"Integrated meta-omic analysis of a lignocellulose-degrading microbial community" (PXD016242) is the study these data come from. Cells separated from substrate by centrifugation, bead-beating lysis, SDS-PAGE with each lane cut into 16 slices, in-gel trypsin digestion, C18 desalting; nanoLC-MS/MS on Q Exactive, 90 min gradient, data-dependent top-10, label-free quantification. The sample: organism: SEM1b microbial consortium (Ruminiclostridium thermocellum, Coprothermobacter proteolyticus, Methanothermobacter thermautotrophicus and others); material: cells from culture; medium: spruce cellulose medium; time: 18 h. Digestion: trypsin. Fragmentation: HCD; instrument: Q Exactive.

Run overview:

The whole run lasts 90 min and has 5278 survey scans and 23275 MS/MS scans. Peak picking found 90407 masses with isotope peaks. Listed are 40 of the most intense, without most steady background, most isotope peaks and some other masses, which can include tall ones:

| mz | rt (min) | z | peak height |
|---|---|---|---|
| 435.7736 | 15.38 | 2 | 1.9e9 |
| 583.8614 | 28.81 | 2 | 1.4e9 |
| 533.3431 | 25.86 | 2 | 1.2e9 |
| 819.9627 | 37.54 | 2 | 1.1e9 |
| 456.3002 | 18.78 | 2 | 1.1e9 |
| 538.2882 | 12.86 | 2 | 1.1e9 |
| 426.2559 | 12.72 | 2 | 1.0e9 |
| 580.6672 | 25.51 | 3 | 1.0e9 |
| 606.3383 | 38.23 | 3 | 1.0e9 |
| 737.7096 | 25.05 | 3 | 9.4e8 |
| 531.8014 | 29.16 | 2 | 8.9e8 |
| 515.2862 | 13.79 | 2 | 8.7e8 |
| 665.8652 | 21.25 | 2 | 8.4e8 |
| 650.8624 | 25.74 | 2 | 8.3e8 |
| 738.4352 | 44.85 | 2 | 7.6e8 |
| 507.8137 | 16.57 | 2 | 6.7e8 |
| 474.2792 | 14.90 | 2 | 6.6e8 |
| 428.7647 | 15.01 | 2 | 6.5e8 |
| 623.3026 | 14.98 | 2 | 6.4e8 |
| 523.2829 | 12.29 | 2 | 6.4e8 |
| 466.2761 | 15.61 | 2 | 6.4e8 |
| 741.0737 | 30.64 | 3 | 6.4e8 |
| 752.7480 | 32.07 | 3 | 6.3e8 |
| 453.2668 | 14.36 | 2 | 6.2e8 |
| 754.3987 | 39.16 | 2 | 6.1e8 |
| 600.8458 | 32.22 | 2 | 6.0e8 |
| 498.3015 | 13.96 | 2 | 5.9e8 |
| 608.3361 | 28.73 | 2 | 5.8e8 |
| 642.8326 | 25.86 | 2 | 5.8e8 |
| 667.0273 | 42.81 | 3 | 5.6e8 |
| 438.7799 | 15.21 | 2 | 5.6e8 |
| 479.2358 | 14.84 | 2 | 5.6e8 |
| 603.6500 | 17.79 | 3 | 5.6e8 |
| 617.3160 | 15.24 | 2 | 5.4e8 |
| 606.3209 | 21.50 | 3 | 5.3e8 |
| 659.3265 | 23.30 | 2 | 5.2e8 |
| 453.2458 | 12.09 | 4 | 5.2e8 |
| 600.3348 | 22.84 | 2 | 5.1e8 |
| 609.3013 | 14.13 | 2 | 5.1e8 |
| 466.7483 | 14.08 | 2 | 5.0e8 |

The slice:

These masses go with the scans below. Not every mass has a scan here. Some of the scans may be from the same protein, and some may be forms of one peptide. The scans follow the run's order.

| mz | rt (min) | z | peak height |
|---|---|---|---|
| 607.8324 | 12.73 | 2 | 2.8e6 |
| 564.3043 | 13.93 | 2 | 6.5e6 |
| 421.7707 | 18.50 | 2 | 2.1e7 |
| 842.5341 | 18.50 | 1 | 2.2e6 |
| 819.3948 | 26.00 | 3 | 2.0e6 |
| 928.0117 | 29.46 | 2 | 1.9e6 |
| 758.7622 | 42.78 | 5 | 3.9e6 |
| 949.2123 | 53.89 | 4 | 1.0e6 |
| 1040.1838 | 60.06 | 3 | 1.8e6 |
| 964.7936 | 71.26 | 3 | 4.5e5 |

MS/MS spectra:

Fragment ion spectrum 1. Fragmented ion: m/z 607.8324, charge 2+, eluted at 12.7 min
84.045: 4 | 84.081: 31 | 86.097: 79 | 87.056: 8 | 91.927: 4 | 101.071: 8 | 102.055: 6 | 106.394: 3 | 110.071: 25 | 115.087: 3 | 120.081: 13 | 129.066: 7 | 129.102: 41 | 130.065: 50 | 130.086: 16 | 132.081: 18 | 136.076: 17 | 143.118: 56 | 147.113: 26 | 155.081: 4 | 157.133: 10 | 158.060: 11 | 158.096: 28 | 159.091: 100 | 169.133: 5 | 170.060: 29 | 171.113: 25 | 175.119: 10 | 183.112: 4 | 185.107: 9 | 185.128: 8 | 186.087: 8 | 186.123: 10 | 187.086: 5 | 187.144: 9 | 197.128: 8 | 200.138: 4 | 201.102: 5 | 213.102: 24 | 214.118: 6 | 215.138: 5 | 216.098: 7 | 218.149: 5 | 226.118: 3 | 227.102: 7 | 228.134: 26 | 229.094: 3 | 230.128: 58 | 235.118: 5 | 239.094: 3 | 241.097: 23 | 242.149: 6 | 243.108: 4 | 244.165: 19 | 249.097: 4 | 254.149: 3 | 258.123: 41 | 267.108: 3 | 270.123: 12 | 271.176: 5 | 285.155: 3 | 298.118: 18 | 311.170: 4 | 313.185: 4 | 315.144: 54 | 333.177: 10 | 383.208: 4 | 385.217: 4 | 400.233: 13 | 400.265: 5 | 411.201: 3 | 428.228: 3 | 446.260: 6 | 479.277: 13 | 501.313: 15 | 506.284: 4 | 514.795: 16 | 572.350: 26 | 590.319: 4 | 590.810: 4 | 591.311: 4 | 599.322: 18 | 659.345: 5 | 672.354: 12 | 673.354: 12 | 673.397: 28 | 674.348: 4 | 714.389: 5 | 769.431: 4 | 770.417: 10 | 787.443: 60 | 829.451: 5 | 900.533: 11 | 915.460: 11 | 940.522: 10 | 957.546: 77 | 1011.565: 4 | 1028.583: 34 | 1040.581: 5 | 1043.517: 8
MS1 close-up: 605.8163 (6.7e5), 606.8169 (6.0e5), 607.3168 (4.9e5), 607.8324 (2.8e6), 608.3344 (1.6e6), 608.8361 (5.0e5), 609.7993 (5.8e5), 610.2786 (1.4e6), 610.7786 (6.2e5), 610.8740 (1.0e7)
Candidate: WAGLNTATRPK
P(correct): 90%
From: Digeranylgeranylglycerophospholipid reductase 1 (MTH_277, O26377, Methanothermobacter thermautotrophicus)
Peak assignments: y1 = 147.113; y2 = 244.165; y3 = 400.265; y4 = 501.313; y5 = 572.350; y6 = 673.397; y7 = 787.443; y9 = 957.546; y9++ = 479.277; y10 = 1028.583; y10++ = 514.795; b2 = 258.123; b3 = 315.144; b4 = 428.228; y1-H2O = 129.102; y1-NH3 = 130.086; y7-H2O = 769.431; y7-NH3 = 770.417; y7-H2O++ = 385.217; y9-NH3 = 940.522; y10-NH3 = 1011.565; y10-NH3++ = 506.284; a2 = 230.128; a4 = 400.233; p-NH3++ = 599.322; internal AG-CO = 101.071; internal AG = 129.066; internal NT = 216.098; internal AGL = 242.149; internal GLN = 285.155; Imm-K-NH3 = 84.081; Imm-L/I = 86.097; Imm-N = 87.056; Imm-W = 159.091
Another precursor seems to contribute: GLGAGANPEIGEK, charge 2, m/z 606.81; its peaks: b2 = 171.113; b3 = 228.134; y3 = 333.177; y4 = 446.260; y6 = 672.354

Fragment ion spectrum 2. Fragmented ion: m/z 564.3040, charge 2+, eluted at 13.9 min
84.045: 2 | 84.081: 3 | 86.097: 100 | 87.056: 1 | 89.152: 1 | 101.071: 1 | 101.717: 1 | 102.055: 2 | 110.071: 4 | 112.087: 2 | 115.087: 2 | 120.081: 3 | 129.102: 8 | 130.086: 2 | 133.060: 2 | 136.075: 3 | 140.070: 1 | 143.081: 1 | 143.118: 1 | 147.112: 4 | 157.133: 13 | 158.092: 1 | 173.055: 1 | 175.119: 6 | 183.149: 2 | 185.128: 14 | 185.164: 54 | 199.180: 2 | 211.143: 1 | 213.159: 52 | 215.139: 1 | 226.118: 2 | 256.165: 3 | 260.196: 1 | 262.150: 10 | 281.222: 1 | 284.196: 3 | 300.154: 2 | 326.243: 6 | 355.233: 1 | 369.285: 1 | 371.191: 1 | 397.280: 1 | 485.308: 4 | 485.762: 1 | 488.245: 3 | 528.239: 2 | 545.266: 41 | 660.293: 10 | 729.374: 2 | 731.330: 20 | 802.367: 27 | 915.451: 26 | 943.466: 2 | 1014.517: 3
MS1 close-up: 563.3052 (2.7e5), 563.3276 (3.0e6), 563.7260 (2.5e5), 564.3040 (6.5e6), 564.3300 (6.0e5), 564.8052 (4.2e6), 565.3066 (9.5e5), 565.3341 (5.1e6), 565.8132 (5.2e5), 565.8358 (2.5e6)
Candidate: IVIAADGPESR
P(correct): 99%
From: Digeranylgeranylglycerophospholipid reductase 1 (MTH_277, O26377, Methanothermobacter thermautotrophicus)
Peak assignments: y1 = 175.119; y2 = 262.150; y4 = 488.245; y5 = 545.266; y6 = 660.293; y7 = 731.330; y8 = 802.367; y9 = 915.451; y10 = 1014.517; b2 = 213.159; b3 = 326.243; b4 = 397.280; y1-NH3 = 158.092; y5-NH3 = 528.239; a2 = 185.164; a4 = 369.285; internal AA-CO = 115.087; internal AA = 143.081; internal IA-CO = 157.133; internal DG = 173.055; internal IA = 185.128; internal IAA = 256.165; internal VIA = 284.196; internal VIAA = 355.233; internal IAAD = 371.191; Imm-E-H2O = 84.045; Imm-L/I = 86.097; Imm-E = 102.055; Imm-R-NH3 = 112.087

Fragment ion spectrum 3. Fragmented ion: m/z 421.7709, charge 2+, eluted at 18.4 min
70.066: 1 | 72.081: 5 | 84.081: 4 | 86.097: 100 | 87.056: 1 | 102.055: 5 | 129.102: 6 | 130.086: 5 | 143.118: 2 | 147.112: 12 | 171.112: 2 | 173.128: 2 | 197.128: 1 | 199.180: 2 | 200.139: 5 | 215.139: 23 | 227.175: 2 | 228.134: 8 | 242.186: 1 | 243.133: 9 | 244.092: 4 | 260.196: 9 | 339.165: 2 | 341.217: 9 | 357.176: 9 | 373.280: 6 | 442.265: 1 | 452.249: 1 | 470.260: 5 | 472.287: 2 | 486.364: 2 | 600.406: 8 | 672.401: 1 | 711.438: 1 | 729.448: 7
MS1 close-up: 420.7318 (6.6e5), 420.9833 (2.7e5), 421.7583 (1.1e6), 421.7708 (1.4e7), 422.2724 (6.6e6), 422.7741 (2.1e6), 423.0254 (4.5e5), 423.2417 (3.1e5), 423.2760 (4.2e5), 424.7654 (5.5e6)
Candidate: LENLLLK
P(correct): 99%
From: HAD superfamily (Subfamily IIIA) phosphatase, TIGR01668 (TEPIRE1_1532, F4LVI0, Tepidanaerobacter acetatoxydans)
Peak assignments: y1 = 147.112; y2 = 260.196; y3 = 373.280; y4 = 486.364; y5 = 600.406; y6 = 729.448; b2 = 243.133; b3 = 357.176; b4 = 470.260; y1-H2O = 129.102; y1-NH3 = 130.086; y2-H2O = 242.186; y6-H2O = 711.438; b3-H2O = 339.165; b4-H2O = 452.249; a2 = 215.139; a4 = 442.265; internal LL-CO = 199.180; internal NL-CO = 200.139; internal LL = 227.175; internal NL = 228.134; internal EN = 244.092; internal NLL = 341.217; Imm-K-NH3 = 84.081; Imm-L/I = 86.097; Imm-N = 87.056; Imm-E = 102.055

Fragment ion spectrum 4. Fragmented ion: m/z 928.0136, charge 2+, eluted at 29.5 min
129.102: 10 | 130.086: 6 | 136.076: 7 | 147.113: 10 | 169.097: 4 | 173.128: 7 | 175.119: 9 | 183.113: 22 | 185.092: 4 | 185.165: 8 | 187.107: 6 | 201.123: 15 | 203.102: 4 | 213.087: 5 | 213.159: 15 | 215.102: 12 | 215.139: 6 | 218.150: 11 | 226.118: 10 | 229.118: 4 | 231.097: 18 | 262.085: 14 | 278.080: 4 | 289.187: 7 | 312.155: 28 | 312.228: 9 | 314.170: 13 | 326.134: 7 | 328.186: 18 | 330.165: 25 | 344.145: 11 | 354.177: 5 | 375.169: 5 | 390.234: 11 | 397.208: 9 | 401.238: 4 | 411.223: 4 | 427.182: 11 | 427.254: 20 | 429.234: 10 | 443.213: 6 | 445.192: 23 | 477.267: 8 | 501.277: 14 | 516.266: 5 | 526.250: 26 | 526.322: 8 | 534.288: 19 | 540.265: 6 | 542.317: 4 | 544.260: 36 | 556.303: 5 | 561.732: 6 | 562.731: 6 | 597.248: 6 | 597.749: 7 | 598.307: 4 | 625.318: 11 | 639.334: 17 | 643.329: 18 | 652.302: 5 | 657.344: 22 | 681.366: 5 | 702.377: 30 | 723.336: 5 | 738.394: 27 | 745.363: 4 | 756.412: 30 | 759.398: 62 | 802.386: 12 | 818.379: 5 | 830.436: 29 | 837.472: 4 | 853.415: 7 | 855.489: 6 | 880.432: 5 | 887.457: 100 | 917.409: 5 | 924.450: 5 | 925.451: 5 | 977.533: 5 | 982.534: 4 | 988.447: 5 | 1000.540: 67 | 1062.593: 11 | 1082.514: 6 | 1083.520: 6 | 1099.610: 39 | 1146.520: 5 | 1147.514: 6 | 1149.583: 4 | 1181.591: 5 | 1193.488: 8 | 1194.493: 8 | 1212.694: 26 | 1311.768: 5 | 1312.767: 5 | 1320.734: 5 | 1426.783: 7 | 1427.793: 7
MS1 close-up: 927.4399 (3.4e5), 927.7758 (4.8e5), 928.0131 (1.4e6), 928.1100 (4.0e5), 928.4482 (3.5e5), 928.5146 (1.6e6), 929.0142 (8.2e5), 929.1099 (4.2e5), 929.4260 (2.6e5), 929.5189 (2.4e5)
Candidate: VTEVDVLVIGAGPAGSTAAK
P(correct): 99%
From: Digeranylgeranylglycerophospholipid reductase 1 (MTH_277, O26377, Methanothermobacter thermautotrophicus)
Peak assignments: y1 = 147.113; y2 = 218.150; y3 = 289.187; y4 = 390.234; y5 = 477.267; y6 = 534.288; y8 = 702.377; y9 = 759.398; y10 = 830.436; y11 = 887.457; y12 = 1000.540; y13 = 1099.610; y14 = 1212.694; y15 = 1311.768; y16 = 1426.783; b2 = 201.123; b3 = 330.165; b4 = 429.234; b5 = 544.260; b6 = 643.329; b7 = 756.412; b8 = 855.489; y1-H2O = 129.102; y1-NH3 = 130.086; y12-H2O = 982.534; b2-H2O = 183.113; b3-H2O = 312.155; b4-H2O = 411.223; b5-H2O = 526.250; b6-H2O = 625.318; b8-H2O = 837.472; a2 = 173.128; a4 = 401.238; a5 = 516.266; internal PA = 169.097; internal VL-CO = 185.165; internal VD-CO = 187.107; internal TE-CO = 203.102; internal TE-H2O = 213.087; internal VL = 213.159; internal VD = 215.102; internal AGP = 226.118; internal EV = 229.118; internal TE = 231.097; internal VLV = 312.228; internal VDV = 314.170; internal EVD-H2O = 326.134; internal DVL = 328.186; internal EVD = 344.145; internal VDVL = 427.254; internal EVDV = 443.213; internal TEVD = 445.192; y15 iso1 = 1312.767; y16 iso1 = 1427.793

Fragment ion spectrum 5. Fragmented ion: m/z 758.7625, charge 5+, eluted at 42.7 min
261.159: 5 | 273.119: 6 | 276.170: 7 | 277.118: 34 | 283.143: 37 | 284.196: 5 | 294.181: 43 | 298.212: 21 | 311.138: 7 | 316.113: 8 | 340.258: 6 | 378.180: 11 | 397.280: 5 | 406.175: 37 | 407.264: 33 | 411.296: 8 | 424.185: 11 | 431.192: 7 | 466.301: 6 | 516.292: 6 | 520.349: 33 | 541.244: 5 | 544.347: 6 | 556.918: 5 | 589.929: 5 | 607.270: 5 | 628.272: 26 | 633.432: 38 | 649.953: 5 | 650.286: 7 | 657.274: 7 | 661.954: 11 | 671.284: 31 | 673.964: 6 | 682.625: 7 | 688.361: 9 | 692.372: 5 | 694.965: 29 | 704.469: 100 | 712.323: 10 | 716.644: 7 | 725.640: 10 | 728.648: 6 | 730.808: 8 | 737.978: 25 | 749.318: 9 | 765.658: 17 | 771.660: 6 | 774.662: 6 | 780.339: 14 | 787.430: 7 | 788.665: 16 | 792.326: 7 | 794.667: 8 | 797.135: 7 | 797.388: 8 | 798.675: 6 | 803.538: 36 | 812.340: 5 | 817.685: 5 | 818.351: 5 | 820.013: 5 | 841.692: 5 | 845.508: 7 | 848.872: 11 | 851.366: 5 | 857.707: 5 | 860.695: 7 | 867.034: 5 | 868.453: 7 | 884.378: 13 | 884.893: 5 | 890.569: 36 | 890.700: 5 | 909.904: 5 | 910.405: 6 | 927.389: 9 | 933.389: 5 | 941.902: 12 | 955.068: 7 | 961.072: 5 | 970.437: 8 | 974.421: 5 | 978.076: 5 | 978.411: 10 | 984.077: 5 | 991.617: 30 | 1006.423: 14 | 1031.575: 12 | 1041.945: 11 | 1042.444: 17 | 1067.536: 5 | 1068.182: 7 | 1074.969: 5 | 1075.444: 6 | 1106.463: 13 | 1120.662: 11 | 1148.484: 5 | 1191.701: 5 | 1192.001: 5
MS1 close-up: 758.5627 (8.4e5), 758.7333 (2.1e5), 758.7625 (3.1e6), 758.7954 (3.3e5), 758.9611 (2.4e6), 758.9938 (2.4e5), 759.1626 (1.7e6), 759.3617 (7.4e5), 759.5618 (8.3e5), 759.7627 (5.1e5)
Candidate: unassigned

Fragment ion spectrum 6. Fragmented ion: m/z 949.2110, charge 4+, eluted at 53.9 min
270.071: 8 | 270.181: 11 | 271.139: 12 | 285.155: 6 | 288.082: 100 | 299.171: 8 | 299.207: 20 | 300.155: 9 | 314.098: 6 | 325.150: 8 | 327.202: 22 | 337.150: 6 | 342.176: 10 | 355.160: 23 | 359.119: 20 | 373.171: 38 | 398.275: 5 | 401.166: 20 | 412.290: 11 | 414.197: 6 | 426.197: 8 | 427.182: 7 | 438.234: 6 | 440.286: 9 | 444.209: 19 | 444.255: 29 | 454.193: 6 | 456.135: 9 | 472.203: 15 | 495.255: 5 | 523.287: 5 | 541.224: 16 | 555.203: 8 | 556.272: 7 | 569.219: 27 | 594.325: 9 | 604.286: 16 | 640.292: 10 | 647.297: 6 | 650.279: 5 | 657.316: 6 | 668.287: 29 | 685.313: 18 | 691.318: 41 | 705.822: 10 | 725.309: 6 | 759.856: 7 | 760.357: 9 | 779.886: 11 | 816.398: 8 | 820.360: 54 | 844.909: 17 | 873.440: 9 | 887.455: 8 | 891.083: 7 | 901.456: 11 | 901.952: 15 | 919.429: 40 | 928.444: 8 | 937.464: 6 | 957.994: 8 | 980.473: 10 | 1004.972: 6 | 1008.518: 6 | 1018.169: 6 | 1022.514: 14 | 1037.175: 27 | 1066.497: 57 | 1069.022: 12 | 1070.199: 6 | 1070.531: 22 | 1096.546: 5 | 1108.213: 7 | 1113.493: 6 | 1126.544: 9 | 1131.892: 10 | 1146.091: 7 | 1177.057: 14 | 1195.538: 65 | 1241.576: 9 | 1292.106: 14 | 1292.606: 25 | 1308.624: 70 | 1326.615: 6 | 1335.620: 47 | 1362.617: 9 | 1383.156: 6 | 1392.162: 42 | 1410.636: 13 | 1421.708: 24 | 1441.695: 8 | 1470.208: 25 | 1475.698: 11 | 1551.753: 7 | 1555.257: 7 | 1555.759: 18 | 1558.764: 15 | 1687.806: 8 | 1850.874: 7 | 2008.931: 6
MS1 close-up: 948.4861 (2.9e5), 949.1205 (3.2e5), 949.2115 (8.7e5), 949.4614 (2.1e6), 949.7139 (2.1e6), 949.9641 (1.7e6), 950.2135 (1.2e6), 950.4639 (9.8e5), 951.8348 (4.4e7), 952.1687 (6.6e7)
Candidate: GDDIANVGLGVLSTETDKSAYEHLLEFVESC[Carbamidomethyl]PATR
P(correct): 99%
From: Digeranylgeranylglycerophospholipid reductase 1 (MTH_277, O26377, Methanothermobacter thermautotrophicus)
Peak assignments: y4 = 444.255; y5 = 604.286; y6 = 691.318; y7 = 820.360; y8 = 919.429; y9 = 1066.497; y10 = 1195.538; y11 = 1308.624; y12 = 1421.708; y13 = 1558.764; y13++ = 779.886; y14 = 1687.806; y15 = 1850.874; y17 = 2008.931; y17++ = 1004.972; y18++ = 1069.022; y19++ = 1126.544; y20++ = 1177.057; y21++ = 1241.576; y22++ = 1292.106; y23++ = 1335.620; y24++ = 1392.162; y24+++ = 928.444; y26++ = 1470.208; y26+++ = 980.473; y27+++ = 1018.169; y28++ = 1555.257; y28+++ = 1037.175; y29+++ = 1070.199; y30+++ = 1108.213; y31+++ = 1131.892; b3 = 288.082; b4 = 401.166; b5 = 472.203; b7 = 685.313; y23-H2O++ = 1326.615; y24-H2O++ = 1383.156; b3-H2O = 270.071; b5-H2O = 454.193; b6-NH3 = 569.219; b7-NH3 = 668.287; b8-NH3 = 725.309; a4 = 373.171; a5 = 444.209; a7 = 657.316; internal VGL = 270.181; internal NVG = 271.139; internal ANV = 285.155; internal IAN = 299.171; internal DIA = 300.155; internal VGLG = 327.202; internal ANVG = 342.176; internal DIAN = 414.197; y29+++ iso1 = 1070.531; y22++ iso1 = 1292.606; y28++ iso1 = 1555.759

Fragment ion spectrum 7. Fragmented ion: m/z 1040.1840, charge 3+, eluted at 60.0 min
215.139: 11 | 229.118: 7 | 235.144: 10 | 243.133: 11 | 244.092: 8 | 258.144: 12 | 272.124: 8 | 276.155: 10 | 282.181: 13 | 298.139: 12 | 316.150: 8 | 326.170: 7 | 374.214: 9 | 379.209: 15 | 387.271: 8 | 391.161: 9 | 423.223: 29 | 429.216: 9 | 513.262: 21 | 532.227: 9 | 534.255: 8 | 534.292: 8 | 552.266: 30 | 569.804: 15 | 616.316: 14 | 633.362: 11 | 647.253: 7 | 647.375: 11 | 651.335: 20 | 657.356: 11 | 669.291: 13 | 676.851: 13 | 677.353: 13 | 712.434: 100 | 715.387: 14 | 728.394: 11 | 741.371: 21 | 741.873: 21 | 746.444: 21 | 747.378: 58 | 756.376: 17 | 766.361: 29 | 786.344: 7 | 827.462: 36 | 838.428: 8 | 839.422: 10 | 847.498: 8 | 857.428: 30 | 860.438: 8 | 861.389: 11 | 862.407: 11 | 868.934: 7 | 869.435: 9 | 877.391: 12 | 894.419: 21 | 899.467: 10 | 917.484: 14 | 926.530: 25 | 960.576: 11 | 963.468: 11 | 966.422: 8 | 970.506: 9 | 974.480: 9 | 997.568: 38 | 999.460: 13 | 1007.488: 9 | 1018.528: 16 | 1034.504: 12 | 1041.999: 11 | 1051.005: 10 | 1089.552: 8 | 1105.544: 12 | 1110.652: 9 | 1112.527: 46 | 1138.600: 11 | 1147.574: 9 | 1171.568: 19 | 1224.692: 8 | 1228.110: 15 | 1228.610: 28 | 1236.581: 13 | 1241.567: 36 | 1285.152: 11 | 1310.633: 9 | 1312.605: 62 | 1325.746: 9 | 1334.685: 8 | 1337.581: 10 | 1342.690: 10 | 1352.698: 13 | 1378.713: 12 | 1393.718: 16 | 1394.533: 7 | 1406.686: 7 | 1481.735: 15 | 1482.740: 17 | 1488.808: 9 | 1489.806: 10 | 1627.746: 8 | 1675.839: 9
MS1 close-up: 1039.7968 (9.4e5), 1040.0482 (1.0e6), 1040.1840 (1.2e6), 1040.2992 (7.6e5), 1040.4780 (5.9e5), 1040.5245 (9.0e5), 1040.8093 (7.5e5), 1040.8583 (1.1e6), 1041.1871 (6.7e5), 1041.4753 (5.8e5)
Candidate: VKEYLLTLSDSELDSIAEAFQDVEFEK
P(correct): 99%
From: Digeranylgeranylglycerophospholipid reductase 1 (MTH_277, O26377, Methanothermobacter thermautotrophicus)
Peak assignments: y2 = 276.155; y3 = 423.223; y4 = 552.266; y5 = 651.335; y5++ = 326.170; y6 = 766.361; y7 = 894.419; y9 = 1112.527; y10 = 1241.567; y11 = 1312.605; y14 = 1627.746; b5 = 633.362; b6 = 746.444; b7 = 847.498; b8 = 960.576; b12 = 1378.713; y2-H2O = 258.144; y4-H2O = 534.255; y7-NH3 = 877.391; y15-NH3++ = 862.407; b15-H2O = 1675.839; b15-H2O++ = 838.428; p-NH3+++ = 1034.504; internal AEA = 272.124; internal LSD-H2O = 298.139; internal LSD = 316.150; internal FQD = 391.161; internal KEYL = 534.292

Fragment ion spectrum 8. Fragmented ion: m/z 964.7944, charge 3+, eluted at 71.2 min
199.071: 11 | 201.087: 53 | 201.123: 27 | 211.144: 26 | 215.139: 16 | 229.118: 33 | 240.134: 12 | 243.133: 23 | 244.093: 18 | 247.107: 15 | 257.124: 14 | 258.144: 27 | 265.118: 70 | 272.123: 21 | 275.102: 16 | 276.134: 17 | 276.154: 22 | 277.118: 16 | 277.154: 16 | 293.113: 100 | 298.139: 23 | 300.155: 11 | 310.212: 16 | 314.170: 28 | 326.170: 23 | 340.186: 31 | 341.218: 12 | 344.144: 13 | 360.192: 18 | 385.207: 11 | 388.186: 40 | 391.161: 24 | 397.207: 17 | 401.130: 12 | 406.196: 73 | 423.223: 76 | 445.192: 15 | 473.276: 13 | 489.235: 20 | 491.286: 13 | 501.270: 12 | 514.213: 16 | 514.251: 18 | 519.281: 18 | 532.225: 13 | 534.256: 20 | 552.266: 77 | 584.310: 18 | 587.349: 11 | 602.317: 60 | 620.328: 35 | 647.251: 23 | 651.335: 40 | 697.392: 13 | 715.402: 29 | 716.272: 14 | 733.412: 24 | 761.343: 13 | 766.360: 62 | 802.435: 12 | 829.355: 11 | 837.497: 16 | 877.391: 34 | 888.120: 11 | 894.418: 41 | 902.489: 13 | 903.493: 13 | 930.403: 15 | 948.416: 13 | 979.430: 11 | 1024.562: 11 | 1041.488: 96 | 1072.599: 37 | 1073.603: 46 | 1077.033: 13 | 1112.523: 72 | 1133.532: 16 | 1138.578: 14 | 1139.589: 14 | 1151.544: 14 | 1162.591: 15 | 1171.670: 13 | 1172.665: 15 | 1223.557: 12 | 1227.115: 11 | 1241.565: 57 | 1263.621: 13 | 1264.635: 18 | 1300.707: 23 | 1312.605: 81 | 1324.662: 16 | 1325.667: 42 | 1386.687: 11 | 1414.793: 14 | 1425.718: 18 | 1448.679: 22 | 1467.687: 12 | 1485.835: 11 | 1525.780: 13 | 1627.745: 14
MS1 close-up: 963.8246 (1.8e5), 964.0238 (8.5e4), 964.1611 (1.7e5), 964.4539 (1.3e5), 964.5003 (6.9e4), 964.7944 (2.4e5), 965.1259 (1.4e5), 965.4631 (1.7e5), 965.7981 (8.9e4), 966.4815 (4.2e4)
Candidate: EYLLTLSDSELDSIAEAFQDVEFEK as its M+1 isotope
P(correct): 99%
From: Digeranylgeranylglycerophospholipid reductase 1 (MTH_277, O26377, Methanothermobacter thermautotrophicus)
Peak assignments: y2 = 276.154; y3 = 423.223; y4 = 552.266; y5 = 651.335; y5++ = 326.170; y6 = 766.360; y7 = 894.418; y8 = 1041.488; y9 = 1112.523; y10 = 1241.565; y11 = 1312.605; y14 = 1627.745; b2 = 293.113; b3 = 406.196; b4 = 519.281; b5 = 620.328; b6 = 733.412; b10 = 1151.544; b11 = 1264.635; y2-H2O = 258.144; y4-H2O = 534.256; y7-NH3 = 877.391; y10-H2O = 1223.557; b2-H2O = 275.102; b3-H2O = 388.186; b4-H2O = 501.270; b5-H2O = 602.317; b6-H2O = 715.402; b7-H2O = 802.435; b10-H2O = 1133.532; b13-H2O = 1448.679; a2 = 265.118; a4 = 491.286; internal AE = 201.087; internal LS = 201.123; internal LT = 215.139; internal LD = 229.118; internal EL = 243.133; internal QD = 244.093; internal AEA = 272.123; internal FQ = 276.134; internal EF = 277.118; internal YL = 277.154; internal IAE = 314.170; internal DVE = 344.144; internal IAEA = 385.207; internal FQD = 391.161; internal DSEL = 445.192

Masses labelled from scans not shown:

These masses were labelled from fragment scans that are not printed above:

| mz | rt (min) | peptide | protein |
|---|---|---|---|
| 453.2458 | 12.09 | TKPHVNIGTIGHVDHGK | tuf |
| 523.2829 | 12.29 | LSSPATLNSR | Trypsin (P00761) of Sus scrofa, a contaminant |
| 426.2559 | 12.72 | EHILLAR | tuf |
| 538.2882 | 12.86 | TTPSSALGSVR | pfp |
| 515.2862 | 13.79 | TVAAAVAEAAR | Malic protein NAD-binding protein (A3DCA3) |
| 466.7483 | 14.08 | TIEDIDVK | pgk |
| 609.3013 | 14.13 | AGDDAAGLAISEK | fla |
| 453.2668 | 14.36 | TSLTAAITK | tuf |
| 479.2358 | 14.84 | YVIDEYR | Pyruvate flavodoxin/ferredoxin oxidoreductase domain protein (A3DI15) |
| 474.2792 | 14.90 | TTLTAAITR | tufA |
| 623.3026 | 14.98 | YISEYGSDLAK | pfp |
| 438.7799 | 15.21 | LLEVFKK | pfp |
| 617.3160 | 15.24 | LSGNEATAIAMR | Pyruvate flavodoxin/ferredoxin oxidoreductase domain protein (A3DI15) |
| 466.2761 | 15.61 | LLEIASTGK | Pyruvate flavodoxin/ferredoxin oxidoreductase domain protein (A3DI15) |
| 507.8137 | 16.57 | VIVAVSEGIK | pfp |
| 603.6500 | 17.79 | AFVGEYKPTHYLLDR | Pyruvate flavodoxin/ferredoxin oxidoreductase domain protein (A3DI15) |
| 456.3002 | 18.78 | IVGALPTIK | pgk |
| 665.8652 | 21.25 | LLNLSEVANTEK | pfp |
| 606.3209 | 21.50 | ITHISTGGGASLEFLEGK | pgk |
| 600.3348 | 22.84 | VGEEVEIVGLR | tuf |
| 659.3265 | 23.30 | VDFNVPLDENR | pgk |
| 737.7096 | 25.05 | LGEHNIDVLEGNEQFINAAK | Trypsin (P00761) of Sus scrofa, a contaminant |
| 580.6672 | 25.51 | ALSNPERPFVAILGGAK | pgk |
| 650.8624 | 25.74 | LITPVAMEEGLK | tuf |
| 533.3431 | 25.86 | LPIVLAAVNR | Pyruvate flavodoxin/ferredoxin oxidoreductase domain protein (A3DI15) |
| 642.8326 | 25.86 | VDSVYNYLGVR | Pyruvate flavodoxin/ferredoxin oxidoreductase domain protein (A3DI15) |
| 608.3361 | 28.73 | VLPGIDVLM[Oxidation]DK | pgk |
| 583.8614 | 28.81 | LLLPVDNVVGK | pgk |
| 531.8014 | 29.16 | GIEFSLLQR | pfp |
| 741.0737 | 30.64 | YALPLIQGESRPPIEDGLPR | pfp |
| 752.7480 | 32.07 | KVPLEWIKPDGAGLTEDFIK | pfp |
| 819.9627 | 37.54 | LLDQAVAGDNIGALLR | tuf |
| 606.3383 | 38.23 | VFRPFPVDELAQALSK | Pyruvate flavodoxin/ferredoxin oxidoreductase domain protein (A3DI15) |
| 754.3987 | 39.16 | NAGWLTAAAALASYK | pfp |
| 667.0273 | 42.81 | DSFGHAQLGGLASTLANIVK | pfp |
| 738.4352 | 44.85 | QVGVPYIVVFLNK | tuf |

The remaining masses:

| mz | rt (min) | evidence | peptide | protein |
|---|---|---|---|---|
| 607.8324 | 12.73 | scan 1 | WAGLNTATRPK | MTH_277 |
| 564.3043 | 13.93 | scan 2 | IVIAADGPESR | MTH_277 |
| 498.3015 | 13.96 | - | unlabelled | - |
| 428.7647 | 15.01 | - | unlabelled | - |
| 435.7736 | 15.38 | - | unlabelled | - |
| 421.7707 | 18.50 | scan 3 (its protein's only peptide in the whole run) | LENLLLK | HAD superfamily (Subfamily IIIA) phosphatase, TIGR01668 (F4LVI0) (rests on one peptide) |
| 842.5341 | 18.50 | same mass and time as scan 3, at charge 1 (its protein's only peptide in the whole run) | LENLLLK | HAD superfamily (Subfamily IIIA) phosphatase, TIGR01668 (F4LVI0) (rests on one peptide) |
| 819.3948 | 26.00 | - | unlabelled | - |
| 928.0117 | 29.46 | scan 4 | VTEVDVLVIGAGPAGSTAAK | MTH_277 |
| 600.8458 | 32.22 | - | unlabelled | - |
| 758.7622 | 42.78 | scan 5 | unlabelled | - |
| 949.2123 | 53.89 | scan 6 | GDDIANVGLGVLSTETDKSAYEHLLEFVESC[Carbamidomethyl]PATR | MTH_277 |
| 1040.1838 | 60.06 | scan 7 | VKEYLLTLSDSELDSIAEAFQDVEFEK | MTH_277 |
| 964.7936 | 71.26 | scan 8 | EYLLTLSDSELDSIAEAFQDVEFEK as its M+1 isotope | MTH_277 |

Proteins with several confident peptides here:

- Scans 1, 2, 4, 6, 7 and 8: 6 peptides of Digeranylgeranylglycerophospholipid reductase 1 (MTH_277, O26377, Methanothermobacter thermautotrophicus). These scans cover residues 5-24, 155-165, 169-179, 219-253 and 346-372 of its 397 residues.